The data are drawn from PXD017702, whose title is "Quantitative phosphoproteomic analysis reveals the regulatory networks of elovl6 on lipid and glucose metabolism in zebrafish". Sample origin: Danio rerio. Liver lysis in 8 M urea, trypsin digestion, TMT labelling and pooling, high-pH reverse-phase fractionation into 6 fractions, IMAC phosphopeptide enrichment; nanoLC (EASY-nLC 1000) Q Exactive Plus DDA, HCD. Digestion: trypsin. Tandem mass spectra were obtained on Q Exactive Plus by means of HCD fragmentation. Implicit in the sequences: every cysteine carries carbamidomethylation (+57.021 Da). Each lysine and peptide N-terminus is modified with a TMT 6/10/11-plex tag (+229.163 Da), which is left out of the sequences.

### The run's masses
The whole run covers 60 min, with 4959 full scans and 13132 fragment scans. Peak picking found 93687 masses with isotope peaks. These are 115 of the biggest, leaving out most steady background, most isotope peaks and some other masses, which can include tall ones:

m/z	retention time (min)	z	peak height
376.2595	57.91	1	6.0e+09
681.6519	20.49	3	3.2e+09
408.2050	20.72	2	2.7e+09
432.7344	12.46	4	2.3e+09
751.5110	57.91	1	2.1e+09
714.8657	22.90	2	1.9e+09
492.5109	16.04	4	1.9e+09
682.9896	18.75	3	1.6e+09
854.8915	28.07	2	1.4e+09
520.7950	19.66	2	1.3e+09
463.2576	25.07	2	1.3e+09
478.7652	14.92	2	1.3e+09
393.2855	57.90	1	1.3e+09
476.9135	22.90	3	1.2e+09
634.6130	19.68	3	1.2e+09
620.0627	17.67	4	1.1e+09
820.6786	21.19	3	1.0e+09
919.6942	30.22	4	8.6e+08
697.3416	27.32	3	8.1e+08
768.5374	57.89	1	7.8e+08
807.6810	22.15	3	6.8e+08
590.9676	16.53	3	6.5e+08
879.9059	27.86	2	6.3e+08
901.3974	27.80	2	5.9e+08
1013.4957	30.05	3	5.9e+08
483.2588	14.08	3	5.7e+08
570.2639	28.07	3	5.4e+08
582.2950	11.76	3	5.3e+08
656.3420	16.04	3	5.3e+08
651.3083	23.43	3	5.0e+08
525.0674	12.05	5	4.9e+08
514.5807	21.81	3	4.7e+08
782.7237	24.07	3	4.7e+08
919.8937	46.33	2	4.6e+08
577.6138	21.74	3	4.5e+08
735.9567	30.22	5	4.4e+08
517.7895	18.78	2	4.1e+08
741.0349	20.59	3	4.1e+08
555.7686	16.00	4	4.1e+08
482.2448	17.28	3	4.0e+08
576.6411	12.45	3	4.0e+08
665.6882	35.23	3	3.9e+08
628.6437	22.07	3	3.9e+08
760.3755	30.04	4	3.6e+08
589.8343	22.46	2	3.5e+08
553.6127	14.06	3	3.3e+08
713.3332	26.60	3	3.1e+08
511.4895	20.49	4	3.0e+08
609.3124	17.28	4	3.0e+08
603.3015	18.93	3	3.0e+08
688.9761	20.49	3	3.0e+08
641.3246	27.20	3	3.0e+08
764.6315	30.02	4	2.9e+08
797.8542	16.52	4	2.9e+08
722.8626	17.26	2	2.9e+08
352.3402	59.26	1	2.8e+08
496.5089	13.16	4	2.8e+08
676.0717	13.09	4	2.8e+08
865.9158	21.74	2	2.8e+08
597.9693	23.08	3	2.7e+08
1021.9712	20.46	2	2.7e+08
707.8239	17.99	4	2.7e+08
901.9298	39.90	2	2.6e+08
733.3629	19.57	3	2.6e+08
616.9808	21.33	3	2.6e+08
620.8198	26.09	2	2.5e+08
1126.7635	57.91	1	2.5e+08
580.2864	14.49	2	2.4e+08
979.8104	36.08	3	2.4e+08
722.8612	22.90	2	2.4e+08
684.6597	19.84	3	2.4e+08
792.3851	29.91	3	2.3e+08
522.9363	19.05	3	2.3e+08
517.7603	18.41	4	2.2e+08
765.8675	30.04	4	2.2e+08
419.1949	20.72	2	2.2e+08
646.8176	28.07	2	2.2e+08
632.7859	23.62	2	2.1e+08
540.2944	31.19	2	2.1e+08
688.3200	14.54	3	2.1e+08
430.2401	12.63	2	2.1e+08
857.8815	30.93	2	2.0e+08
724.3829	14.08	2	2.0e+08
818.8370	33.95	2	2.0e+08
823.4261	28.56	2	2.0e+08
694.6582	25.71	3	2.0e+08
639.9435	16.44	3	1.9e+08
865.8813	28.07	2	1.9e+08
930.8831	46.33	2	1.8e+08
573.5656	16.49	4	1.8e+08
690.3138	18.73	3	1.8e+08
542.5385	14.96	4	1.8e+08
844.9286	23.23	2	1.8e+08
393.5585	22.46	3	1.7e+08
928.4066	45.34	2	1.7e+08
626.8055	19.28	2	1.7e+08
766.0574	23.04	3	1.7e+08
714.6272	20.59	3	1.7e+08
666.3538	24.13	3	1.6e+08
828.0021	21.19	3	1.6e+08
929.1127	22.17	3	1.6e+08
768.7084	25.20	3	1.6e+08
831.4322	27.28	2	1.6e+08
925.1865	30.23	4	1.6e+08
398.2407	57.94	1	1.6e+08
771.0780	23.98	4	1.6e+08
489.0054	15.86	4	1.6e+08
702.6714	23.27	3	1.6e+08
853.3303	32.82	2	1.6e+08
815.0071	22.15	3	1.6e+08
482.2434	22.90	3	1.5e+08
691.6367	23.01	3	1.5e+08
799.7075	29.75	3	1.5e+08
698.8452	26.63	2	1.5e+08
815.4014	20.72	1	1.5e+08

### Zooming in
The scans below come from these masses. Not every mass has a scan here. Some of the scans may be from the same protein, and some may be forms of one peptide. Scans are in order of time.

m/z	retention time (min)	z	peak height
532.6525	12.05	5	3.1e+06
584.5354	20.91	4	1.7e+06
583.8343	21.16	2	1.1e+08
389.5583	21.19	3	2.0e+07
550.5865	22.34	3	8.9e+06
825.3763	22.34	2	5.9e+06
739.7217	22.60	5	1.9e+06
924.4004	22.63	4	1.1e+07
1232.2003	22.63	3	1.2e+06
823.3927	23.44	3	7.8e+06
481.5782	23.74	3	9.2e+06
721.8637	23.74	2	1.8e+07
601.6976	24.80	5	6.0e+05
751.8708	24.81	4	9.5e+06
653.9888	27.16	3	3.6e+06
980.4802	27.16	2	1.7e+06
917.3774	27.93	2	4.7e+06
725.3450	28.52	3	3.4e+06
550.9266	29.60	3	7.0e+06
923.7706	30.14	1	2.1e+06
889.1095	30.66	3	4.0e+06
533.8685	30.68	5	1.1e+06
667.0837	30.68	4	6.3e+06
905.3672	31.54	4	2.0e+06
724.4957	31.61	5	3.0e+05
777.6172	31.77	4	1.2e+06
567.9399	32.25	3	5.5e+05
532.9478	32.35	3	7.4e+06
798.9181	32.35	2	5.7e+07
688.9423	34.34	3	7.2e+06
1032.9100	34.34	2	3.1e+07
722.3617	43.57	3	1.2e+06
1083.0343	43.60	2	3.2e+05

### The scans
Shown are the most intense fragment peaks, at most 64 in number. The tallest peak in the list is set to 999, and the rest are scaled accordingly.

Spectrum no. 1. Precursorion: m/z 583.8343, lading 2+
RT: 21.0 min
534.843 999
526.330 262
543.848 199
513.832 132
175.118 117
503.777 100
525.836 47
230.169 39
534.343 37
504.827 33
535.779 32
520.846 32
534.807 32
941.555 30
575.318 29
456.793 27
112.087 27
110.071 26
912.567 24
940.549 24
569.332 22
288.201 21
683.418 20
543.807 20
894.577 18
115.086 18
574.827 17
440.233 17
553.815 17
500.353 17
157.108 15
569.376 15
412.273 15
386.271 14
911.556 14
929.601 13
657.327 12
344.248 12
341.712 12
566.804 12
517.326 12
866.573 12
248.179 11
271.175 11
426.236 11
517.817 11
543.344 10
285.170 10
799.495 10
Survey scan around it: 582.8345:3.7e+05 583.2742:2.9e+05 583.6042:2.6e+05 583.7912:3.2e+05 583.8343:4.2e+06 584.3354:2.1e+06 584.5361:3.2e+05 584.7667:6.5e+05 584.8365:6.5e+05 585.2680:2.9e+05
Match: RNS[+79.9663]LVLR (confidence 99%)
From: Myotubularin-related protein 10 (mtmr10, A0JMF6)
Interpreted peaks: {"175.118": "y(1)+", "288.201": "y(2)+", "500.353": "y(4)+", "386.271": "b(1)+", "440.233": "b(5)++", "157.108": "y(1)-H2O+", "271.175": "y(2)-NH3+", "569.376": "y(5)-H3PO4+", "683.418": "y(6)-H3PO4+", "569.332": "b(3)-H3PO4+", "341.712": "b(4)-H3PO4++", "534.843": "precursor-H3PO4++", "574.827": "precursor-H2O++", "575.318": "precursor-NH3++", "112.087": "immonium R-NH3", "230.169": "whole tag"}

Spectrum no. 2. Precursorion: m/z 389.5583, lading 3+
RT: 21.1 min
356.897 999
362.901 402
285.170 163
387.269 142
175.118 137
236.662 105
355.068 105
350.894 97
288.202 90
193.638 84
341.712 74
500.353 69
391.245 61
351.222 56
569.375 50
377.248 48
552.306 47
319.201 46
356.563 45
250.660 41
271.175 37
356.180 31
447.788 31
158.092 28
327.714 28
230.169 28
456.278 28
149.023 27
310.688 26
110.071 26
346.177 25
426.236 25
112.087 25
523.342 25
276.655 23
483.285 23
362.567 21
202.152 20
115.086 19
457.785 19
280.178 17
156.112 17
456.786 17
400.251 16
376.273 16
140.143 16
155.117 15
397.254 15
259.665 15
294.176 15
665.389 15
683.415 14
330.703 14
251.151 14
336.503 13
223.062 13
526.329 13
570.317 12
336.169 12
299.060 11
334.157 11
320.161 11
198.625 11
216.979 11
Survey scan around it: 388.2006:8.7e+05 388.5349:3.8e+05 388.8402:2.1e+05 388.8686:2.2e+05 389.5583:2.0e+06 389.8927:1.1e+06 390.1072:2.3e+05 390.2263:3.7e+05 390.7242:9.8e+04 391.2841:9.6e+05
Same neutral mass as scan 1, in a different charge state and at about the same time. Recurring here: that scan's y(1)+, y(2)+ and y(4)+.
Match: RNS[+79.9663]LVLR (confidence 99%)
From: Myotubularin-related protein 10 (mtmr10, A0JMF6)
Interpreted peaks: {"175.118": "y(1)+", "288.202": "y(2)+", "387.269": "y(3)+", "500.353": "y(4)+", "193.638": "b(1)++", "250.660": "b(2)++", "334.157": "b(3)++", "158.092": "y(1)-NH3+", "271.175": "y(2)-NH3+", "569.375": "y(5)-H3PO4+", "683.415": "y(6)-H3PO4+", "483.285": "b(2)-NH3+", "285.170": "b(3)-H3PO4++", "341.712": "b(4)-H3PO4++", "391.245": "b(5)-H3PO4++", "447.788": "b(6)-H3PO4++", "356.897": "precursor-H3PO4+++", "112.087": "immonium R-NH3", "230.169": "whole tag"}

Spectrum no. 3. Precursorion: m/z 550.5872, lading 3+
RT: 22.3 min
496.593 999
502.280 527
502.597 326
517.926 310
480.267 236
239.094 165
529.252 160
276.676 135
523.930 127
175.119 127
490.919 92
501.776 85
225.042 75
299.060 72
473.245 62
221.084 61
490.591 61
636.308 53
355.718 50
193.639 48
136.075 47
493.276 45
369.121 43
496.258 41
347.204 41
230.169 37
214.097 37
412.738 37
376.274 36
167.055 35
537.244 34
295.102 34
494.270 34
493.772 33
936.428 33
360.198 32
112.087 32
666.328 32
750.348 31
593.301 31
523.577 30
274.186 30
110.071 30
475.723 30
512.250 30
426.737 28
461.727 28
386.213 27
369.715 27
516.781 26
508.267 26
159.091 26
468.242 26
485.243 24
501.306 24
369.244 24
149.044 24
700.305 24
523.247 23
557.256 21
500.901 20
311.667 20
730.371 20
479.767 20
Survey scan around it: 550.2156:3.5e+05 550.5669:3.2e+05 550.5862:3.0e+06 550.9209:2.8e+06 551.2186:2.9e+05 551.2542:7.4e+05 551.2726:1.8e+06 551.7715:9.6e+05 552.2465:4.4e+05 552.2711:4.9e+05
Match: RPS[+79.9663]WNYSM[+15.9949]QR (confidence 99%)
From: Guanine nucleotide-binding protein-like 1 (gnl1, Q1LXP8)
Interpreted peaks: {"175.119": "y(1)+", "537.244": "y(4)+", "700.305": "y(5)+", "193.639": "b(1)++", "475.723": "b(5)++", "557.256": "b(6)++", "386.213": "y(3)-CH4SO+", "473.245": "y(4)-CH4SO+", "636.308": "y(5)-CH4SO+", "750.348": "y(6)-CH4SO+", "936.428": "y(7)-CH4SO+", "276.676": "b(3)-H3PO4++", "369.715": "b(4)-H3PO4++", "426.737": "b(5)-H3PO4++", "508.267": "b(6)-H3PO4++", "517.926": "precursor-H3PO4+++", "529.252": "precursor-CH4SO+++", "112.087": "immonium R-NH3", "136.075": "immonium Y", "159.091": "immonium W", "230.169": "whole tag"}

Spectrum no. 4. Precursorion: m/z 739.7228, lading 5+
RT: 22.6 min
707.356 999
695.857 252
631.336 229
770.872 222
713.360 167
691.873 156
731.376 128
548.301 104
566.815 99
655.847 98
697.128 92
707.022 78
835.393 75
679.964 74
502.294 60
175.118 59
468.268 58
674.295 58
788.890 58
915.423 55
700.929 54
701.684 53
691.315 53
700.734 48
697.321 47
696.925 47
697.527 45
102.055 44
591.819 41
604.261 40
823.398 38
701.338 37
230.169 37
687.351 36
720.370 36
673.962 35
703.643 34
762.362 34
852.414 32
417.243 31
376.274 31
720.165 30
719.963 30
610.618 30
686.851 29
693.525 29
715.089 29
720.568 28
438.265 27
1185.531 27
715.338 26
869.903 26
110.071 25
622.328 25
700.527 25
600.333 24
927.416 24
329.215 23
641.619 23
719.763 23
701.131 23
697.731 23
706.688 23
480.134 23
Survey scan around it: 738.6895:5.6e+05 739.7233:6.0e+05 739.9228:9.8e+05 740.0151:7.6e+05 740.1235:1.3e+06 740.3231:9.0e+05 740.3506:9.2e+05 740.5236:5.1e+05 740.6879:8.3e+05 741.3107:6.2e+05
Match: ALSRPPEDSQDDES[+79.9663]DS[+79.9663]DAEEEQQNTKR (confidence 99%)
From: THO complex subunit 5 homolog (thoc5, Q6NY52)
Interpreted peaks: {"175.118": "y(1)+", "438.265": "y(5)++", "502.294": "y(6)++", "566.815": "y(7)++", "631.336": "y(8)++", "695.857": "y(9)++", "731.376": "y(10)++", "788.890": "y(11)++", "329.215": "b(4)++", "548.301": "b(8)++", "591.819": "b(9)++", "655.847": "b(10)++", "713.360": "b(11)++", "770.872": "b(12)++", "835.393": "b(13)++", "622.328": "y(8)-H2O++", "686.851": "y(9)-H2O++", "687.351": "y(9)-NH3++", "823.398": "y(12)-H3PO4++", "762.362": "b(12)-NH3++", "869.903": "b(14)-H3PO4++", "927.416": "b(15)-H3PO4++", "102.055": "immonium E", "230.169": "whole tag"}

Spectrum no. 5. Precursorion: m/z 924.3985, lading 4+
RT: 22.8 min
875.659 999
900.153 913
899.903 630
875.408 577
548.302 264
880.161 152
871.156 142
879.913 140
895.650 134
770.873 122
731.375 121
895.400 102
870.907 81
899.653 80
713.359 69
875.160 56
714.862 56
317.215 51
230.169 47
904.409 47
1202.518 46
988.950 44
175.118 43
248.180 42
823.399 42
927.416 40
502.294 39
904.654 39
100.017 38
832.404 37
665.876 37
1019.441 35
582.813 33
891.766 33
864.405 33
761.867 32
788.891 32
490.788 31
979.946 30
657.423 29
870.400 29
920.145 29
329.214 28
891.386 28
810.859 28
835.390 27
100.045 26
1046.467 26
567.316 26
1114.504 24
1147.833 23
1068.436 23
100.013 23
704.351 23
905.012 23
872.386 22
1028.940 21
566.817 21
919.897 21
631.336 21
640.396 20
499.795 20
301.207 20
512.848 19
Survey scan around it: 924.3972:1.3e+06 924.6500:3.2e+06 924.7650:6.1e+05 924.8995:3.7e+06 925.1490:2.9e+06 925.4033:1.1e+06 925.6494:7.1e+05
Same neutral mass as scan 4, at another charge and at about the same time. A modification may sit on another residue here, which would move the fragments between the two sites. Recurring here: scan 4's b(4)++, b(8)++, y(1)+, y(6)++, y(7)++, y(8)++, y(10)++ and y(11)++.
Match: ALSRPPEDS[+79.9663]QDDESDS[+79.9663]DAEEEQQNTKR (confidence 90%)
From: THO complex subunit 5 homolog (thoc5, Q6NY52)
Interpreted peaks: {"175.118": "y(1)+", "317.215": "y(3)++", "502.294": "y(6)++", "566.817": "y(7)++", "631.336": "y(8)++", "731.375": "y(10)++", "788.891": "y(11)++", "872.386": "y(12)++", "301.207": "b(1)+", "657.423": "b(4)+", "329.214": "b(4)++", "490.788": "b(7)++", "548.302": "b(8)++", "810.859": "b(12)++", "823.399": "y(12)-H3PO4++", "988.950": "y(15)-H3PO4++", "1028.940": "y(15)-H2O++", "1046.467": "y(16)-H3PO4++", "640.396": "b(4)-NH3+", "582.813": "b(9)-H3PO4++", "704.351": "b(11)-H3PO4++", "761.867": "b(12)-H3PO4++", "927.416": "b(15)-H3PO4++", "1068.436": "b(17)-H3PO4++", "899.903": "precursor-H3PO4++++", "919.897": "precursor-H2O++++", "920.145": "precursor-NH3++++", "230.169": "whole tag", "567.316": "y(7)++ iso1", "900.153": "precursor-H3PO4++++ iso1"}

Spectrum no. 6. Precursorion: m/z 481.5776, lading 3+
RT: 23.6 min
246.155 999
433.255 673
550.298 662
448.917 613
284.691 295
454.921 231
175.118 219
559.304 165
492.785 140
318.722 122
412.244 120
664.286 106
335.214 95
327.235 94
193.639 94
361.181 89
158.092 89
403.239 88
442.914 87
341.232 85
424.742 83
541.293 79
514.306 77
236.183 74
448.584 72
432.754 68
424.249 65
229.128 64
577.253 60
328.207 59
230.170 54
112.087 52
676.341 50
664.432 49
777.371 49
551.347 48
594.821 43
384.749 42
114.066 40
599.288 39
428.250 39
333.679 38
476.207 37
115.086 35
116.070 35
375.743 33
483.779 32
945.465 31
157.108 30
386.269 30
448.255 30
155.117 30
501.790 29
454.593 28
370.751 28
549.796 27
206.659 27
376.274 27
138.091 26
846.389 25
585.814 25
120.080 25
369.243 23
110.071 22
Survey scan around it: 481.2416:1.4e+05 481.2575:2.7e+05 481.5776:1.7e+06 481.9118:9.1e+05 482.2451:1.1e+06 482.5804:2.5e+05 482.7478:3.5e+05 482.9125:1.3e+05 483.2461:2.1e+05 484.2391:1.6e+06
Match: RIS[+79.9663]ISTDDAR (confidence 99%)
From: Pleckstrin homology domain-containing family G member 3 isoform X1 (si:ch73-212j7.3, A0A8M6YUC5)
Interpreted peaks: {"175.118": "y(1)+", "246.155": "y(2)+", "361.181": "y(3)+", "476.207": "y(4)+", "577.253": "y(5)+", "664.286": "y(6)+", "777.371": "y(7)+", "386.269": "b(1)+", "193.639": "b(1)++", "333.679": "b(3)++", "599.288": "b(8)++", "157.108": "y(1)-H2O+", "158.092": "y(1)-NH3+", "229.128": "y(2)-NH3+", "846.389": "y(8)-H3PO4+", "284.691": "b(3)-H3PO4++", "341.232": "b(4)-H3PO4++", "384.749": "b(5)-H3PO4++", "492.785": "b(7)-H3PO4++", "550.298": "b(8)-H3PO4++", "585.814": "b(9)-H3PO4++", "448.917": "precursor-H3PO4+++", "112.087": "immonium R-NH3", "230.170": "whole tag"}

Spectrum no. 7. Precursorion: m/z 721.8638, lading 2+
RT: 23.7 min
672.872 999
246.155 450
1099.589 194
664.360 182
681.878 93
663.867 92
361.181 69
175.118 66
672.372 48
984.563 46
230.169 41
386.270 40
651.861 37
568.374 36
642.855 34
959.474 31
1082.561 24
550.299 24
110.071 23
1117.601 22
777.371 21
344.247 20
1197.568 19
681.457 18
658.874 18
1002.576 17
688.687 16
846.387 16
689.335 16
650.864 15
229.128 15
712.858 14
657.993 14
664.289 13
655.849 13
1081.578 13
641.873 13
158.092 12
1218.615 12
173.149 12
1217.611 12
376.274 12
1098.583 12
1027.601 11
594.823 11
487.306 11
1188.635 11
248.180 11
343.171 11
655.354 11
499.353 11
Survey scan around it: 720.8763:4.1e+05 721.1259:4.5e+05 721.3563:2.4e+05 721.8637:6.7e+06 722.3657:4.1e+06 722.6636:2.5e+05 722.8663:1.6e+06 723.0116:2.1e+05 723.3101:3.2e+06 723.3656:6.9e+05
Same neutral mass as scan 6, in a different charge state and at about the same time. Recurring here: scan 6's b(1)+, y(1)+, y(2)+, y(3)+, y(6)+ and y(7)+.
Match: RIS[+79.9663]ISTDDAR (confidence 99%)
From: Pleckstrin homology domain-containing family G member 3 isoform X1 (si:ch73-212j7.3, A0A8M6YUC5)
Interpreted peaks: {"175.118": "y(1)+", "246.155": "y(2)+", "361.181": "y(3)+", "664.289": "y(6)+", "777.371": "y(7)+", "386.270": "b(1)+", "499.353": "b(2)+", "1197.568": "b(8)+", "158.092": "y(1)-NH3+", "229.128": "y(2)-NH3+", "343.171": "y(3)-H2O+", "846.387": "y(8)-H3PO4+", "959.474": "y(9)-H3PO4+", "568.374": "b(3)-H3PO4+", "681.457": "b(4)-H3PO4+", "984.563": "b(7)-H3PO4+", "1099.589": "b(8)-H3PO4+", "550.299": "b(8)-H3PO4++", "672.872": "precursor-H3PO4++", "712.858": "precursor-H2O++", "230.169": "whole tag"}

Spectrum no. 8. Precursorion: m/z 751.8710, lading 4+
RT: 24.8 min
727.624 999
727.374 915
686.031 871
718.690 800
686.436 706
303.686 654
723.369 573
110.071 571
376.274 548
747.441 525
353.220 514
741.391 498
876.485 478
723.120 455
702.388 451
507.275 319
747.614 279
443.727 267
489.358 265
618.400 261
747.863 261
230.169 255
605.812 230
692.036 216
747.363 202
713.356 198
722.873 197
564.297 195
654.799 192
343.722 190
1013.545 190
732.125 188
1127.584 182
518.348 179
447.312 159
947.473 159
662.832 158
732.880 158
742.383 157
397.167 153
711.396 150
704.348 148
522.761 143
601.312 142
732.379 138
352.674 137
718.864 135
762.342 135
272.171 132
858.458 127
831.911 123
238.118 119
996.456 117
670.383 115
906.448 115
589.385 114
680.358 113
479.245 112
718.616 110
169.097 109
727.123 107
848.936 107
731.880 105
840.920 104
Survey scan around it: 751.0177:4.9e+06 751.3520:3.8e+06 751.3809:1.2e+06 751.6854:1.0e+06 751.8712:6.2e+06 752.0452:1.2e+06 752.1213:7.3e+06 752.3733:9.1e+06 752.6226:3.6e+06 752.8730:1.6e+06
Match: RHT[+79.9663]VTASMDNTPASVNHEEELK (confidence 99%)
From: Band 4.1-like protein 3b (epb41l3b, Q6NSM6)
Interpreted peaks: {"376.274": "y(1)+", "489.358": "y(2)+", "618.400": "y(3)+", "747.441": "y(4)+", "876.485": "y(5)+", "1013.545": "y(6)+", "507.275": "y(6)++", "1127.584": "y(7)+", "564.297": "y(7)++", "741.391": "y(11)++", "848.936": "y(13)++", "906.448": "y(14)++", "704.348": "b(3)+", "352.674": "b(3)++", "654.799": "b(9)++", "762.342": "b(11)++", "996.456": "b(16)++", "732.379": "y(11)-H2O++", "732.880": "y(11)-NH3++", "303.686": "b(3)-H3PO4++", "353.220": "b(4)-H3PO4++", "443.727": "b(5)-H2O++", "479.245": "b(6)-H2O++", "522.761": "b(7)-H2O++", "605.812": "b(9)-H3PO4++", "662.832": "b(10)-H3PO4++", "713.356": "b(11)-H3PO4++", "840.920": "b(14)-H3PO4++", "947.473": "b(16)-H3PO4++", "727.374": "precursor-H3PO4++++", "747.363": "precursor-H2O++++", "747.614": "precursor-NH3++++", "169.097": "int PA", "110.071": "immonium H", "230.169": "whole tag", "727.624": "precursor-H3PO4++++ iso1", "747.863": "precursor-NH3++++ iso1"}

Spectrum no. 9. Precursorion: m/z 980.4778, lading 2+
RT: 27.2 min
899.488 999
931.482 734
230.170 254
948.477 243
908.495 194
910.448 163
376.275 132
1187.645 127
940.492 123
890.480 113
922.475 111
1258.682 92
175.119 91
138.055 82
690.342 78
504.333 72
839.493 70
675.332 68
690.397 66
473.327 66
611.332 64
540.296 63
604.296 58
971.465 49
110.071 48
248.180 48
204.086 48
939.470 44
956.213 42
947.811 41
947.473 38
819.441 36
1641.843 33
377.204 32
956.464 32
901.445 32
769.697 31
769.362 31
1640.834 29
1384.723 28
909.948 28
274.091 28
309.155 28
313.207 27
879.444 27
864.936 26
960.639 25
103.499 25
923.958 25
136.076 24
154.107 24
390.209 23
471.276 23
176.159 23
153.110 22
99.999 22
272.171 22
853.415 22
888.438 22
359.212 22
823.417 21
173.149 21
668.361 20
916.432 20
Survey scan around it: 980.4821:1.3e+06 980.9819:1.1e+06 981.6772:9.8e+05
Match: M[+15.9949]TGS[+79.9663]APSLAEGEQK (confidence 90%) / M[+15.9949]T[+79.9663]GSAPSLAEGEQK (confidence 10%)
Too few site-determining ions to place the modification firmly.
From: PPFIA-binding protein 1a (ppfibp1a, A0A0J9YJ57)
Interpreted peaks (top candidate): {"376.275": "y(1)+", "504.333": "y(2)+", "690.397": "y(4)+", "819.441": "y(5)+", "890.480": "y(6)+", "1187.645": "y(9)+", "1258.682": "y(10)+", "377.204": "b(1)+", "1384.723": "y(12)-H3PO4+", "471.276": "b(3)-CH4SO+", "604.296": "b(4)-H3PO4+", "675.332": "b(5)-H3PO4+", "931.482": "precursor-H3PO4++", "948.477": "precursor-CH4SO++", "971.465": "precursor-H2O++", "230.170": "whole tag"}

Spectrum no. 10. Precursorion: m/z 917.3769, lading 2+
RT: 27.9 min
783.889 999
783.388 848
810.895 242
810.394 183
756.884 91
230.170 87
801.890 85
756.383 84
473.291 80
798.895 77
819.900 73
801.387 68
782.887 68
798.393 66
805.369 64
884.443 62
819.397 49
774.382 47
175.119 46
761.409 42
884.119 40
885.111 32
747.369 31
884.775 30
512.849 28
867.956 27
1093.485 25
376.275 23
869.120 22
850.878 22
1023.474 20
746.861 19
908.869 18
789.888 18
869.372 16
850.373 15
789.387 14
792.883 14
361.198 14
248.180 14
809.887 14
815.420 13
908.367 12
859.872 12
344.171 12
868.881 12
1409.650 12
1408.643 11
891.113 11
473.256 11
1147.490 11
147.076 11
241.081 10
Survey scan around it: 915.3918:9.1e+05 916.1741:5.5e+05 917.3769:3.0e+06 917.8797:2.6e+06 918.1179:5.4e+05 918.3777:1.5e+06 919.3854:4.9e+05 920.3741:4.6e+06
Match: no reliable match

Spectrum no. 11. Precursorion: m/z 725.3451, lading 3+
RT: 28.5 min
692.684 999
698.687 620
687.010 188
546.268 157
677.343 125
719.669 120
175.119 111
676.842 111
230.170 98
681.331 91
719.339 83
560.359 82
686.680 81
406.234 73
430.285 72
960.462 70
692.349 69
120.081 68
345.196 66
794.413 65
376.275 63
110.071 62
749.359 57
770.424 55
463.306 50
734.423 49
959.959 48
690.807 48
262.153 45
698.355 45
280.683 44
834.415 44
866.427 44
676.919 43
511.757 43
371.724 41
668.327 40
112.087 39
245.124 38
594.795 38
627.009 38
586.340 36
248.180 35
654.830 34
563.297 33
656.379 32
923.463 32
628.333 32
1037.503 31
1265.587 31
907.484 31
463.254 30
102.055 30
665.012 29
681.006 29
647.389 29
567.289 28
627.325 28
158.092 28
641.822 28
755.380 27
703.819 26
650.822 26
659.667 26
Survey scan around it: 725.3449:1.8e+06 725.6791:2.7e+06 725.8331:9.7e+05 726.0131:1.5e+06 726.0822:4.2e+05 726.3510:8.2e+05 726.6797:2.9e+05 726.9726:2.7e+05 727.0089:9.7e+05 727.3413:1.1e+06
Match: DLQRS[+79.9663]NNNELNSAFSR (confidence 99%)
From: PPFIA-binding protein 1a (ppfibp1a, A0A0J9YJ57)
Interpreted peaks: {"175.119": "y(1)+", "262.153": "y(2)+", "567.289": "y(5)+", "681.331": "y(6)+", "794.413": "y(7)+", "923.463": "y(8)+", "1037.503": "y(9)+", "1265.587": "y(11)+", "345.196": "b(1)+", "586.340": "b(3)+", "371.724": "b(4)++", "690.807": "b(9)++", "158.092": "y(1)-NH3+", "245.124": "y(2)-NH3+", "866.427": "y(15)-H3PO4++", "406.234": "b(5)-H3PO4++", "463.254": "b(6)-H3PO4++", "641.822": "b(9)-H3PO4++", "698.355": "b(10)-H3PO4++", "755.380": "b(11)-H3PO4++", "834.415": "b(13)-H3PO4++", "430.285": "a(2)+", "692.684": "precursor-H3PO4+++", "719.339": "precursor-H2O+++", "719.669": "precursor-NH3+++", "102.055": "immonium E", "112.087": "immonium R-NH3", "120.081": "immonium F", "230.170": "whole tag"}

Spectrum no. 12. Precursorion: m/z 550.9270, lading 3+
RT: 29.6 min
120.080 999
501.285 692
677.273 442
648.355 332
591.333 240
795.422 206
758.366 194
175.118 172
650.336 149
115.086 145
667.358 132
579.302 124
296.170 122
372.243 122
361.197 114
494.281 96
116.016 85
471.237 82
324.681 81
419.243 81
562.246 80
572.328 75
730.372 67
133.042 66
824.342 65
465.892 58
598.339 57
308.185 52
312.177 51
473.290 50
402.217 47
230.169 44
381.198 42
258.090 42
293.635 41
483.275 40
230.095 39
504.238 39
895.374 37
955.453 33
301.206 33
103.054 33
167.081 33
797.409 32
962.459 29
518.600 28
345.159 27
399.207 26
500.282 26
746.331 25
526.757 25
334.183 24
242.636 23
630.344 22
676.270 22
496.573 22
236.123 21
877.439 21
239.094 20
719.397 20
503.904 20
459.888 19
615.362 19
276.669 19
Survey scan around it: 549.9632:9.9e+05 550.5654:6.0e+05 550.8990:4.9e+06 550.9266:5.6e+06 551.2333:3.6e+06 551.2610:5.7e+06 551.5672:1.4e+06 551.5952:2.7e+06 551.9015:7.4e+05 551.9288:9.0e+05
Match: AAEPCFGPLS[+79.9663]HR (confidence 99%)
From: Transmembrane protein 54b isoform X1 (tmem54b, A0AC58HYB6)
Interpreted peaks: {"175.118": "y(1)+", "312.177": "y(2)+", "345.159": "y(5)++", "746.331": "y(6)+", "301.206": "b(1)+", "372.243": "b(2)+", "501.285": "b(3)+", "598.339": "b(4)+", "758.366": "b(5)+", "962.459": "b(7)+", "381.198": "y(3)-H3PO4+", "494.281": "y(4)-H3PO4+", "591.333": "y(5)-H3PO4+", "296.170": "y(5)-H3PO4++", "648.355": "y(6)-H3PO4+", "324.681": "y(6)-H3PO4++", "795.422": "y(7)-H3PO4+", "955.453": "y(8)-H3PO4+", "526.757": "y(9)-H3PO4++", "483.275": "b(3)-H2O+", "473.290": "a(3)+", "730.372": "a(5)+", "230.095": "int PC-CO", "258.090": "int PC", "120.080": "immonium F", "133.042": "immonium C(cam)", "230.169": "whole tag"}

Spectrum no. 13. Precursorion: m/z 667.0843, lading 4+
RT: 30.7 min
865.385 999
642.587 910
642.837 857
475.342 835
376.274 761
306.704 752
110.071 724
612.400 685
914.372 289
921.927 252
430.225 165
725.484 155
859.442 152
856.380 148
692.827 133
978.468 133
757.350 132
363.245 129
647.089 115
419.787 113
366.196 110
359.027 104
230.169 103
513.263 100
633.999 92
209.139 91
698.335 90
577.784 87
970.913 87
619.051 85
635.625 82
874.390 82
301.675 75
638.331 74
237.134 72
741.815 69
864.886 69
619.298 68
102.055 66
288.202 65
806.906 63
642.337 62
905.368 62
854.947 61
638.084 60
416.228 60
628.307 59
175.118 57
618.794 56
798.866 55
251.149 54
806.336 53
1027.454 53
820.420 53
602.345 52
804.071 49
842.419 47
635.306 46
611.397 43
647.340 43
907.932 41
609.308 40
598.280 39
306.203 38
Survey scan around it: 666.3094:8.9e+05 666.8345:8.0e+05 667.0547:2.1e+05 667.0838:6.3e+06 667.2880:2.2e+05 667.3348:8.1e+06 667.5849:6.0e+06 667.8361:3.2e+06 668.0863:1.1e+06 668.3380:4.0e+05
Match: TRDEQPS[+79.9663]ETEETDIIHVK (confidence 98%)
From: Zinc finger protein 839 (znf839, X1WCH5)
Interpreted peaks: {"376.274": "y(1)+", "475.342": "y(2)+", "612.400": "y(3)+", "306.704": "y(3)++", "725.484": "y(4)+", "363.245": "y(4)++", "419.787": "y(5)++", "602.345": "b(3)+", "301.675": "b(3)++", "366.196": "b(4)++", "859.442": "b(5)+", "430.225": "b(5)++", "741.815": "b(10)++", "806.336": "b(11)++", "914.372": "b(13)++", "970.913": "b(14)++", "1027.454": "b(15)++", "854.947": "y(13)-H3PO4++", "842.419": "b(5)-NH3+", "513.263": "b(7)-H3PO4++", "577.784": "b(8)-H3PO4++", "628.307": "b(9)-H3PO4++", "692.827": "b(10)-H3PO4++", "757.350": "b(11)-H3PO4++", "865.385": "b(13)-H3PO4++", "905.368": "b(13)-H2O++", "921.927": "b(14)-H3PO4++", "978.468": "b(15)-H3PO4++", "642.587": "precursor-H3PO4++++", "209.139": "int HV-CO", "237.134": "int HV", "251.149": "int IH", "102.055": "immonium E", "110.071": "immonium H", "230.169": "whole tag", "642.837": "precursor-H3PO4++++ iso1"}

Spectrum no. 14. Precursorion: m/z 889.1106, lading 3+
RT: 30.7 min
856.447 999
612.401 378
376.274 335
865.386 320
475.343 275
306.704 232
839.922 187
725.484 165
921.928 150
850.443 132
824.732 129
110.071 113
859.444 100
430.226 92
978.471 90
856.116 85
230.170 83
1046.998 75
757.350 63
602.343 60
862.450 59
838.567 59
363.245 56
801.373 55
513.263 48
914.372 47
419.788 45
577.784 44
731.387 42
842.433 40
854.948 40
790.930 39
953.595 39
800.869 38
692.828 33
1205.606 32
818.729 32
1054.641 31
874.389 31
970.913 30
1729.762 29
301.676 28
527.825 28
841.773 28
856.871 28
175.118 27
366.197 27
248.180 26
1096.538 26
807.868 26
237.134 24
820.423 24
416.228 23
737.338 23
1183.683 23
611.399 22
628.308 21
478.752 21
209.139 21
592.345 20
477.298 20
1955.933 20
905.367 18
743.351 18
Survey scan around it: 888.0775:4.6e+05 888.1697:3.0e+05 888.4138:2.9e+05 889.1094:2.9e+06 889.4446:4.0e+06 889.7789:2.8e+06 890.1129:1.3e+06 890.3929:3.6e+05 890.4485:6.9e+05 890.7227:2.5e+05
Same neutral mass as scan 13, at another charge and at about the same time. The peaks in common include that scan's b(14)++, y(1)+, y(2)+, y(3)+, y(3)++, y(4)+, y(4)++ and y(5)++.
Match: TRDEQPS[+79.9663]ETEETDIIHVK (confidence 99%)
From: Zinc finger protein 839 (znf839, X1WCH5)
Interpreted peaks: {"376.274": "y(1)+", "475.343": "y(2)+", "612.401": "y(3)+", "306.704": "y(3)++", "725.484": "y(4)+", "363.245": "y(4)++", "838.567": "y(5)+", "419.788": "y(5)++", "953.595": "y(6)+", "477.298": "y(6)++", "1054.641": "y(7)+", "527.825": "y(7)++", "1183.683": "y(8)+", "592.345": "y(8)++", "602.343": "b(3)+", "301.676": "b(3)++", "731.387": "b(4)+", "366.197": "b(4)++", "859.444": "b(5)+", "430.226": "b(5)++", "478.752": "b(6)++", "914.372": "b(13)++", "970.913": "b(14)++", "854.948": "y(13)-H3PO4++", "513.263": "b(7)-H3PO4++", "577.784": "b(8)-H3PO4++", "628.308": "b(9)-H3PO4++", "692.828": "b(10)-H3PO4++", "757.350": "b(11)-H3PO4++", "807.868": "b(12)-H3PO4++", "1729.762": "b(13)-H3PO4+", "865.386": "b(13)-H3PO4++", "905.367": "b(13)-H2O++", "921.928": "b(14)-H3PO4++", "1955.933": "b(15)-H3PO4+", "978.471": "b(15)-H3PO4++", "1046.998": "b(16)-H3PO4++", "1096.538": "b(17)-H3PO4++", "856.447": "precursor-H3PO4+++", "209.139": "int HV-CO", "237.134": "int HV", "110.071": "immonium H", "230.170": "whole tag"}

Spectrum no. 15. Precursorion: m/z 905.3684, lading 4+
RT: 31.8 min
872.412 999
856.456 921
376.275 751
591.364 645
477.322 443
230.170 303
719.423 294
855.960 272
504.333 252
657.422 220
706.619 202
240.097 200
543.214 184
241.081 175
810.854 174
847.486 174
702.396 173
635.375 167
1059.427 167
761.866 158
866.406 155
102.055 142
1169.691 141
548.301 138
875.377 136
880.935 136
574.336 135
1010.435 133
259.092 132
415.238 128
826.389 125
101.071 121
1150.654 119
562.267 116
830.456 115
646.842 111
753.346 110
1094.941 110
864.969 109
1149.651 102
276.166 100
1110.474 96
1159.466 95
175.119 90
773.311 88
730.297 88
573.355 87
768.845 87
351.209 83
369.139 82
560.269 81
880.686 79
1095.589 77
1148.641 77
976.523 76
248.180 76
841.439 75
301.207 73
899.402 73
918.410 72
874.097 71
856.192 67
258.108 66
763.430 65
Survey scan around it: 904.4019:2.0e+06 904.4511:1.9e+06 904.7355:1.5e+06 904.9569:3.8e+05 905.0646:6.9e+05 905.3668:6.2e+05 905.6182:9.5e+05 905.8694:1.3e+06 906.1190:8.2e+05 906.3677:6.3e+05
Compared with scan 5, the neutral mass is about 76.12 Da lighter. Recurring here: scan 5's b(1)+, b(4)+, b(8)++ and b(12)++.
Match: ALSRPPEDS[+79.9663]QDDES[+79.9663]DS[+79.9663]DAEEEQQNTK (confidence 95%)
From: THO complex subunit 5 homolog (thoc5, Q6NY52)
Interpreted peaks: {"376.275": "y(1)+", "477.322": "y(2)+", "591.364": "y(3)+", "719.423": "y(4)+", "847.486": "y(5)+", "976.523": "y(6)+", "301.207": "b(1)+", "657.422": "b(4)+", "1095.589": "b(8)+", "548.301": "b(8)++", "753.346": "b(11)++", "810.854": "b(12)++", "875.377": "b(13)++", "573.355": "y(3)-H2O+", "574.336": "y(3)-NH3+", "702.396": "y(4)-NH3+", "351.209": "y(4)-H2O++", "830.456": "y(5)-NH3+", "415.238": "y(5)-H2O++", "646.842": "b(10)-H3PO4++", "761.866": "b(12)-H3PO4++", "826.389": "b(13)-H3PO4++", "101.071": "immonium Q", "102.055": "immonium E", "230.170": "whole tag"}

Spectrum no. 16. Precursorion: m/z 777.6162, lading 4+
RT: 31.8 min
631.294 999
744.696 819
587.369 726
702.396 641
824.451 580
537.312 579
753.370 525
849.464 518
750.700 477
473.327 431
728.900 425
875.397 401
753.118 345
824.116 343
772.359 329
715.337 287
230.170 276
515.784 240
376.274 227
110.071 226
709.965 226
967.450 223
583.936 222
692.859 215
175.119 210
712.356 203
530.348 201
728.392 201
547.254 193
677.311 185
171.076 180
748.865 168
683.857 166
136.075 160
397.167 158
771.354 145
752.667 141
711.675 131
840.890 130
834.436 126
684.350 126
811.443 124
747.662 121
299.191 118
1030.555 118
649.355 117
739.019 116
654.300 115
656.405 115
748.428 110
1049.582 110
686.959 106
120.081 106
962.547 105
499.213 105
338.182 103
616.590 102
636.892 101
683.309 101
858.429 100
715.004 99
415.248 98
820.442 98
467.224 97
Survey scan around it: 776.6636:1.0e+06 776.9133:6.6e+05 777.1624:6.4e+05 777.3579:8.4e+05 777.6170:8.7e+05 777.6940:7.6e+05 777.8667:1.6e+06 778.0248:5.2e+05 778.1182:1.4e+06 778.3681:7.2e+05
Match: SDDQSIRDDPANHS[+79.9663]PNSLFN[+0.9840]GGPK (confidence 90%)
From: Disabled homolog 2 (si:ch211-204c21.1, A0A8M9P909)
Interpreted peaks: {"376.274": "y(1)+", "473.327": "y(2)+", "530.348": "y(3)+", "587.369": "y(4)+", "702.396": "y(5)+", "849.464": "y(6)+", "962.547": "y(7)+", "1049.582": "y(8)+", "583.936": "y(14)+++", "547.254": "b(3)+", "631.294": "b(9)++", "715.337": "b(11)++", "772.359": "b(12)++", "840.890": "b(13)++", "616.590": "b(14)+++", "686.959": "b(16)+++", "753.118": "precursor-H3PO4++++", "110.071": "immonium H", "120.081": "immonium F", "230.170": "whole tag", "753.370": "precursor-H3PO4++++ iso1"}

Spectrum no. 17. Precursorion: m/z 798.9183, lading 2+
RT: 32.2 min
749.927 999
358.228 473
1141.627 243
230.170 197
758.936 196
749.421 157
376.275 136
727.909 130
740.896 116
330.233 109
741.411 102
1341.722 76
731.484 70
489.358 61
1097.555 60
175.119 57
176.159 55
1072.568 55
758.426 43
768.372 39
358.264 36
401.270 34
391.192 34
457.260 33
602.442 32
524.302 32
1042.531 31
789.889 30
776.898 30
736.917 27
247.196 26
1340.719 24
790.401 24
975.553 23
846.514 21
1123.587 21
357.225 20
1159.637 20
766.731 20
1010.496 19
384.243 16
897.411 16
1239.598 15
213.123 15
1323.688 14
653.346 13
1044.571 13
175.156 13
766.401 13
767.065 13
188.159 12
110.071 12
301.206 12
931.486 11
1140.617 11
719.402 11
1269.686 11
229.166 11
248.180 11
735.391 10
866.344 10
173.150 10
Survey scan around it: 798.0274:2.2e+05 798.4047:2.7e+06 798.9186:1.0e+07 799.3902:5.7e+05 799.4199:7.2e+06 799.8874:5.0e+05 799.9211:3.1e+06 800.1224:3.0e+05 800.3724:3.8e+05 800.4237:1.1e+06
Match: QPS[+79.9663]EDEIIK (confidence 99%)
From: Astrocytic phosphoprotein PEA-15 (pea15, E7FEH9)
Interpreted peaks: {"376.275": "y(1)+", "489.358": "y(2)+", "602.442": "y(3)+", "731.484": "y(4)+", "846.514": "y(5)+", "975.553": "y(6)+", "1239.598": "y(8)+", "358.228": "b(1)+", "866.344": "b(5)+", "358.264": "y(1)-H2O+", "1044.571": "y(7)-H3PO4+", "1141.627": "y(8)-H3PO4+", "524.302": "b(3)-H3PO4+", "653.346": "b(4)-H3PO4+", "768.372": "b(5)-H3PO4+", "897.411": "b(6)-H3PO4+", "1010.496": "b(7)-H3PO4+", "1123.587": "b(8)-H3PO4+", "330.233": "a(1)+", "749.927": "precursor-H3PO4++", "790.401": "precursor-NH3++", "230.170": "whole tag"}

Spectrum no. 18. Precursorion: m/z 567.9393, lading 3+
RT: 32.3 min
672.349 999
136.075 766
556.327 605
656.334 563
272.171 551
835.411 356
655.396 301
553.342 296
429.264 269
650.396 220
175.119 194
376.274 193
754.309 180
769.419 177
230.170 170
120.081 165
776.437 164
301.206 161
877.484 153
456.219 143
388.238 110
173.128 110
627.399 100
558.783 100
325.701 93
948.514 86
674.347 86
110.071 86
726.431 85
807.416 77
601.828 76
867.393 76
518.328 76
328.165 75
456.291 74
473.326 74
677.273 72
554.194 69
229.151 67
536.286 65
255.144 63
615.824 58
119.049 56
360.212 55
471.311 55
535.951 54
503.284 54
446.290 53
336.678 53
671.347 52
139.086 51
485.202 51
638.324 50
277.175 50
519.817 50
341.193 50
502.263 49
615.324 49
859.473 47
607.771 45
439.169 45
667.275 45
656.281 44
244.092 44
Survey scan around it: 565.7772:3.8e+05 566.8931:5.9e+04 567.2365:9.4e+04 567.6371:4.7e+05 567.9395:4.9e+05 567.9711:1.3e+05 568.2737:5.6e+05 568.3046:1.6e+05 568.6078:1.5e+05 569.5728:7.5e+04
Match: AQQDYISLDS[+79.9663]PR (confidence 99%)
From: Intron Large complex component GCFC2 isoform X1 (gcfc2, A0A8M2B5P2)
Interpreted peaks: {"175.119": "y(1)+", "272.171": "y(2)+", "439.169": "y(3)+", "554.194": "y(4)+", "667.275": "y(5)+", "754.309": "y(6)+", "867.393": "y(7)+", "301.206": "b(1)+", "429.264": "b(2)+", "672.349": "b(4)+", "835.411": "b(5)+", "255.144": "y(2)-NH3+", "341.193": "y(3)-H3PO4+", "456.219": "y(4)-H3PO4+", "656.334": "y(6)-H3PO4+", "769.419": "y(7)-H3PO4+", "807.416": "a(5)+", "244.092": "int QD", "136.075": "immonium Y", "230.170": "whole tag"}

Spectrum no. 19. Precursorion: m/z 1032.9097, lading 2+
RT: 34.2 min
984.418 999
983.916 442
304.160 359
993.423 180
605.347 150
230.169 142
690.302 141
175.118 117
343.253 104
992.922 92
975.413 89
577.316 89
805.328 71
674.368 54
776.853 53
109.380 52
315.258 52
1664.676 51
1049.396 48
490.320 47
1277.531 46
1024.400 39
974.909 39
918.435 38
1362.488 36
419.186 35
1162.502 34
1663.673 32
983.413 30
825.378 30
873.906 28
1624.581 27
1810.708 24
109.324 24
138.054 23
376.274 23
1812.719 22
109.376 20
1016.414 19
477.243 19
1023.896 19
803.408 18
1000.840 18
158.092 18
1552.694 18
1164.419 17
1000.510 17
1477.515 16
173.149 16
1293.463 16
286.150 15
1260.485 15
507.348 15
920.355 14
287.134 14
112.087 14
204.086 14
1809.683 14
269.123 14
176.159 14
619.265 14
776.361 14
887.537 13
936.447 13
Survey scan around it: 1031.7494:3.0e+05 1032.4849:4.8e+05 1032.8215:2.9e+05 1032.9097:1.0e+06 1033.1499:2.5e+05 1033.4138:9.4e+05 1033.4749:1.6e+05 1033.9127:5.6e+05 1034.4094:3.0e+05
Match: LFDS[+79.9663]EDEDDAAEDER (confidence 99%)
From: Nucleolar protein 8 (nol8, A0A8M2BLC0)
Interpreted peaks: {"175.118": "y(1)+", "304.160": "y(2)+", "419.186": "y(3)+", "619.265": "y(5)+", "690.302": "y(6)+", "805.328": "y(7)+", "920.355": "y(8)+", "1049.396": "y(9)+", "1164.419": "y(10)+", "1293.463": "y(11)+", "343.253": "b(1)+", "490.320": "b(2)+", "605.347": "b(3)+", "1016.414": "b(6)+", "1260.485": "b(8)+", "158.092": "y(1)-NH3+", "286.150": "y(2)-H2O+", "287.134": "y(2)-NH3+", "1362.488": "y(12)-H3PO4+", "1477.515": "y(13)-H3PO4+", "1624.581": "y(14)-H3PO4+", "674.368": "b(4)-H3PO4+", "803.408": "b(5)-H3PO4+", "918.435": "b(6)-H3PO4+", "1162.502": "b(8)-H3PO4+", "1277.531": "b(9)-H3PO4+", "1663.673": "b(13)-H3PO4+", "315.258": "a(1)+", "983.916": "precursor-H3PO4++", "1023.896": "precursor-H2O++", "1024.400": "precursor-NH3++", "112.087": "immonium R-NH3", "230.169": "whole tag", "984.418": "precursor-H3PO4++ iso1", "1664.676": "b(13)-H3PO4+ iso1"}

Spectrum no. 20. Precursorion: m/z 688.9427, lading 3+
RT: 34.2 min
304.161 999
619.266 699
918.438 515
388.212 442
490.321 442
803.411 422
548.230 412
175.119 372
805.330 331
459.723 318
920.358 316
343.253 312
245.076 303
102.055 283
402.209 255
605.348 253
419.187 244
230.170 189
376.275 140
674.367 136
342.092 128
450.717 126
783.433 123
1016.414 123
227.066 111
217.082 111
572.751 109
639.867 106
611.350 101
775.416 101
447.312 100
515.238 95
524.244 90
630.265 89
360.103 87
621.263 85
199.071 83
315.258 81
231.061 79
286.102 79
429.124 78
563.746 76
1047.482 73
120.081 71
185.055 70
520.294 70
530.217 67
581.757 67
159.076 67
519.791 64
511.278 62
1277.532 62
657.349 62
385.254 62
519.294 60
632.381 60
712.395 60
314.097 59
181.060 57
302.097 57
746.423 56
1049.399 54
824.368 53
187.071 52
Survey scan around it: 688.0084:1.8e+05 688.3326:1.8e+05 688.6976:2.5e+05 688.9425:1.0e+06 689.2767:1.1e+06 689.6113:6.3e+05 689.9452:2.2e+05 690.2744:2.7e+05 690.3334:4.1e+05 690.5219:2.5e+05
Same neutral mass as scan 19, in a different charge state and at about the same time. Shared peaks include that scan's b(6)+, y(1)+, y(2)+, y(3)+, y(5)+, y(7)+, y(8)+ and y(9)+.
Match: LFDS[+79.9663]EDEDDAAEDER (confidence 99%)
From: Nucleolar protein 8 (nol8, A0A8M2BLC0)
Interpreted peaks: {"175.119": "y(1)+", "304.161": "y(2)+", "419.187": "y(3)+", "548.230": "y(4)+", "619.266": "y(5)+", "805.330": "y(7)+", "920.358": "y(8)+", "1049.399": "y(9)+", "343.253": "b(1)+", "490.321": "b(2)+", "605.348": "b(3)+", "1016.414": "b(6)+", "530.217": "y(4)-H2O+", "674.367": "b(4)-H3PO4+", "803.411": "b(5)-H3PO4+", "918.438": "b(6)-H3PO4+", "1047.482": "b(7)-H3PO4+", "1277.532": "b(9)-H3PO4+", "315.258": "a(1)+", "159.076": "int DA-CO", "187.071": "int DA", "217.082": "int ED-CO", "227.066": "int ED-H2O", "231.061": "int DD", "245.076": "int ED", "302.097": "int DDA", "342.092": "int DED-H2O", "360.103": "int DED", "102.055": "immonium E", "120.081": "immonium F", "230.170": "whole tag"}

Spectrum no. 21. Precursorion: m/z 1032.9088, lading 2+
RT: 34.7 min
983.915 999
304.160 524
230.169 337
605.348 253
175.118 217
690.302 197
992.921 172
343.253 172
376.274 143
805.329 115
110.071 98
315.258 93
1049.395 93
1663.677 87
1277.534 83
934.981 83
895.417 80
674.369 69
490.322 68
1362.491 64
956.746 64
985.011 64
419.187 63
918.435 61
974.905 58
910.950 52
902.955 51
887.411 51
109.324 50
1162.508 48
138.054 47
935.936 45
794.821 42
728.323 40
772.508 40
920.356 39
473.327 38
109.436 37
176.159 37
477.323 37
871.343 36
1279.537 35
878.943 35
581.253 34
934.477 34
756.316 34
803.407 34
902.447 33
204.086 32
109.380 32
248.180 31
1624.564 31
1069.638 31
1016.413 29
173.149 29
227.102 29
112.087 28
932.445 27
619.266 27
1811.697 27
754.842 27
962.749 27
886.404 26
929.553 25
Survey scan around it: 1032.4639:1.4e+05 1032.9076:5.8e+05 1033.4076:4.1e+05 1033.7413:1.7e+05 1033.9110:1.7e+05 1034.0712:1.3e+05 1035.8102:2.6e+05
The same precursor as scan 19. The peaks in common include scan 19's y(1)+, y(2)+, y(3)+, y(5)+, y(6)+, y(7)+, y(8)+ and y(9)+.
Match: LFDS[+79.9663]EDEDDAAEDER (confidence 99%)
From: Nucleolar protein 8 (nol8, A0A8M2BLC0)
Interpreted peaks: {"175.118": "y(1)+", "304.160": "y(2)+", "419.187": "y(3)+", "619.266": "y(5)+", "690.302": "y(6)+", "805.329": "y(7)+", "920.356": "y(8)+", "1049.395": "y(9)+", "343.253": "b(1)+", "490.322": "b(2)+", "605.348": "b(3)+", "1016.413": "b(6)+", "1362.491": "y(12)-H3PO4+", "674.369": "b(4)-H3PO4+", "803.407": "b(5)-H3PO4+", "918.435": "b(6)-H3PO4+", "1162.508": "b(8)-H3PO4+", "1277.534": "b(9)-H3PO4+", "1663.677": "b(13)-H3PO4+", "315.258": "a(1)+", "983.915": "precursor-H3PO4++", "112.087": "immonium R-NH3", "230.169": "whole tag"}

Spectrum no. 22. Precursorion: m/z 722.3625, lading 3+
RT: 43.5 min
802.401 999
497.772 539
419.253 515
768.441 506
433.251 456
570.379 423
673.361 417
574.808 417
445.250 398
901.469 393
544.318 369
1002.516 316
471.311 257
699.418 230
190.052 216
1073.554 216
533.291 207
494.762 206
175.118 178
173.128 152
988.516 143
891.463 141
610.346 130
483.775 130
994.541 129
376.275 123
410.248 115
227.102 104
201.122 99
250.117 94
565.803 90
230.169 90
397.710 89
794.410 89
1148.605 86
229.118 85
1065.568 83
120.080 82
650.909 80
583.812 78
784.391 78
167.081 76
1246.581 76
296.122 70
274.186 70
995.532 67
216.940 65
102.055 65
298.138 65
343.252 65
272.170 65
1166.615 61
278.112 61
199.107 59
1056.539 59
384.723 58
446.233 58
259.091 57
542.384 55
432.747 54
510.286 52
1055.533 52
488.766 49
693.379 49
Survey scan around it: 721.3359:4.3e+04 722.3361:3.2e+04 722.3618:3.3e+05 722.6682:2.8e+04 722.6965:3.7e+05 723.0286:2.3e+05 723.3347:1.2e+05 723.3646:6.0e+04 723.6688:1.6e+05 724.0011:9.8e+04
Match: LQVES[+79.9663]PEATVEEVGNVR (confidence 99%)
From: Pinin (pnn, Q66HU9)
Interpreted peaks: {"175.118": "y(1)+", "274.186": "y(2)+", "445.250": "y(4)+", "544.318": "y(5)+", "673.361": "y(6)+", "802.401": "y(7)+", "901.469": "y(8)+", "1002.516": "y(9)+", "1073.554": "y(10)+", "343.252": "b(1)+", "471.311": "b(2)+", "570.379": "b(3)+", "699.418": "b(4)+", "784.391": "y(7)-H2O+", "1055.533": "y(10)-H2O+", "768.441": "b(5)-H3PO4+", "994.541": "b(7)-H3PO4+", "1065.568": "b(8)-H3PO4+", "1166.615": "b(9)-H3PO4+", "1246.581": "b(9)-H2O+", "542.384": "a(3)+", "173.128": "int TV-CO", "199.107": "int PE-CO", "201.122": "int TV", "227.102": "int PE", "229.118": "int VE", "259.091": "int EE", "298.138": "int PEA", "102.055": "immonium E", "230.169": "whole tag", "1056.539": "y(10)-H2O+ iso1"}

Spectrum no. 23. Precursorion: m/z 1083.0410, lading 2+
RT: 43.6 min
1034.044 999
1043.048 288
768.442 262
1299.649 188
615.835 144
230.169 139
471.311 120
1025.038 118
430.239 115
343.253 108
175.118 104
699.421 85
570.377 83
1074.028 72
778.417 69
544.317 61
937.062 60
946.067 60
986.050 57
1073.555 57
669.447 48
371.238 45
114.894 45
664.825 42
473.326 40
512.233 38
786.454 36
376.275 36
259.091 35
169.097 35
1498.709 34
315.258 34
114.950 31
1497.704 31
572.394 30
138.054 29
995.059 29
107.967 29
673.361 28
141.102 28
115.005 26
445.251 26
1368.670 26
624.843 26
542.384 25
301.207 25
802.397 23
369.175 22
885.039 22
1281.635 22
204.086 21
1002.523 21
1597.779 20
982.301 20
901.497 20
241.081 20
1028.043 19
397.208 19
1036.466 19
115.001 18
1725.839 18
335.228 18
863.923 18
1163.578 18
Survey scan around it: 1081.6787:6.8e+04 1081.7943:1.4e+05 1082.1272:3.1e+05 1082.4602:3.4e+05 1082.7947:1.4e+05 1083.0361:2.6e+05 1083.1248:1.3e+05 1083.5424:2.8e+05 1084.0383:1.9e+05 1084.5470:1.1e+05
The same neutral mass as scan 22, at another charge and at about the same time. Shared peaks include that scan's b(4)+, y(1)+, y(4)+, y(5)+, y(6)+, y(7)+, y(9)+ and y(10)+.
Match: LQVES[+79.9663]PEATVEEVGNVR (confidence 99%)
From: Pinin (pnn, Q66HU9)
Interpreted peaks: {"175.118": "y(1)+", "445.251": "y(4)+", "544.317": "y(5)+", "673.361": "y(6)+", "802.397": "y(7)+", "1002.523": "y(9)+", "1073.555": "y(10)+", "1299.649": "y(12)+", "343.253": "b(1)+", "471.311": "b(2)+", "570.377": "b(3)+", "699.421": "b(4)+", "1281.635": "y(12)-H2O+", "1368.670": "y(13)-H3PO4+", "1497.704": "y(14)-H3PO4+", "768.442": "b(5)-H3PO4+", "315.258": "a(1)+", "542.384": "a(3)+", "1034.044": "precursor-H3PO4++", "1074.028": "precursor-H2O++", "241.081": "int EE-H2O", "259.091": "int EE", "230.169": "whole tag", "1498.709": "y(14)-H3PO4+ iso1"}

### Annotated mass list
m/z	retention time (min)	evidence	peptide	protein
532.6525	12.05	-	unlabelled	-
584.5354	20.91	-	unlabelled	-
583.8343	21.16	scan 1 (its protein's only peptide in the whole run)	RNS[+79.9663]LVLR	mtmr10 (rests on one peptide)
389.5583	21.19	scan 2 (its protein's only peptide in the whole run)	RNS[+79.9663]LVLR	mtmr10 (rests on one peptide)
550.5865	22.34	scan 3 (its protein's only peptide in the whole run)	RPS[+79.9663]WNYSM[+15.9949]QR	gnl1 (rests on one peptide)
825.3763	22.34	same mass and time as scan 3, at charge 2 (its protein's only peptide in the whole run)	RPS[+79.9663]WNYSM[+15.9949]QR	gnl1 (rests on one peptide)
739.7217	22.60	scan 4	ALSRPPEDSQDDES[+79.9663]DS[+79.9663]DAEEEQQNTKR	thoc5
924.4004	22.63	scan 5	ALSRPPEDS[+79.9663]QDDESDS[+79.9663]DAEEEQQNTKR	thoc5
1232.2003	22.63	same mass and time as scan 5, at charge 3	ALSRPPEDS[+79.9663]QDDESDS[+79.9663]DAEEEQQNTKR	thoc5
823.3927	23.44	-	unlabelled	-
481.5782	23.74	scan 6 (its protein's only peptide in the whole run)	RIS[+79.9663]ISTDDAR	si:ch73-212j7.3 (rests on one peptide)
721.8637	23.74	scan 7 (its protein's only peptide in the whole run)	RIS[+79.9663]ISTDDAR	si:ch73-212j7.3 (rests on one peptide)
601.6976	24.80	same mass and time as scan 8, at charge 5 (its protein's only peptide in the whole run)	RHT[+79.9663]VTASMDNTPASVNHEEELK	epb41l3b (rests on one peptide)
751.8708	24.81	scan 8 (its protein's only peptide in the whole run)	RHT[+79.9663]VTASMDNTPASVNHEEELK	epb41l3b (rests on one peptide)
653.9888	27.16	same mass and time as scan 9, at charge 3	M[+15.9949]TGS[+79.9663]APSLAEGEQK (site uncertain)	ppfibp1a
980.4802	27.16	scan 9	M[+15.9949]TGS[+79.9663]APSLAEGEQK (site uncertain)	ppfibp1a
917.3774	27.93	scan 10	unlabelled	-
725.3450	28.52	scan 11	DLQRS[+79.9663]NNNELNSAFSR	ppfibp1a
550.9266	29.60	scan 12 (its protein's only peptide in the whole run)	AAEPCFGPLS[+79.9663]HR	tmem54b (rests on one peptide)
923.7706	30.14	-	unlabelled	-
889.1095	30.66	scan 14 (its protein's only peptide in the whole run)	TRDEQPS[+79.9663]ETEETDIIHVK	znf839 (rests on one peptide)
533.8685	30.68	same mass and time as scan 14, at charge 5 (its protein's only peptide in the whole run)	TRDEQPS[+79.9663]ETEETDIIHVK	znf839 (rests on one peptide)
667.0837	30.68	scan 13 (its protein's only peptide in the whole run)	TRDEQPS[+79.9663]ETEETDIIHVK	znf839 (rests on one peptide)
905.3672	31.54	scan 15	ALSRPPEDS[+79.9663]QDDES[+79.9663]DS[+79.9663]DAEEEQQNTK	thoc5
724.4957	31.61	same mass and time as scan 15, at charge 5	ALSRPPEDS[+79.9663]QDDES[+79.9663]DS[+79.9663]DAEEEQQNTK	thoc5
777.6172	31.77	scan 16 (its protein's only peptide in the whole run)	SDDQSIRDDPANHS[+79.9663]PNSLFN[+0.9840]GGPK	si:ch211-204c21.1 (rests on one peptide)
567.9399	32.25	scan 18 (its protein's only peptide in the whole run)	AQQDYISLDS[+79.9663]PR	gcfc2 (rests on one peptide)
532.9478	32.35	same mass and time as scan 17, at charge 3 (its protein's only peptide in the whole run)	QPS[+79.9663]EDEIIK	pea15 (rests on one peptide)
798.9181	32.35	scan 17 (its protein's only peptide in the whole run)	QPS[+79.9663]EDEIIK	pea15 (rests on one peptide)
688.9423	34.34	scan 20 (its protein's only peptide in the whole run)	LFDS[+79.9663]EDEDDAAEDER	nol8 (rests on one peptide)
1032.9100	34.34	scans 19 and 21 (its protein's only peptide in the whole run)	LFDS[+79.9663]EDEDDAAEDER	nol8 (rests on one peptide)
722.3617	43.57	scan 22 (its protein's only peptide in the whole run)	LQVES[+79.9663]PEATVEEVGNVR	pnn (rests on one peptide)
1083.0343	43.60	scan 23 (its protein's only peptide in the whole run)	LQVES[+79.9663]PEATVEEVGNVR	pnn (rests on one peptide)

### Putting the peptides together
- Scans 4, 5 and 15: 2 peptides of THO complex subunit 5 homolog (thoc5, Q6NY52). These scans cover residues 299-325 of its 684 residues.
- Scans 9 and 11: 2 peptides of PPFIA-binding protein 1a (ppfibp1a, A0A0J9YJ57). These scans cover residues 425-438 and 513-528 of its 880 residues.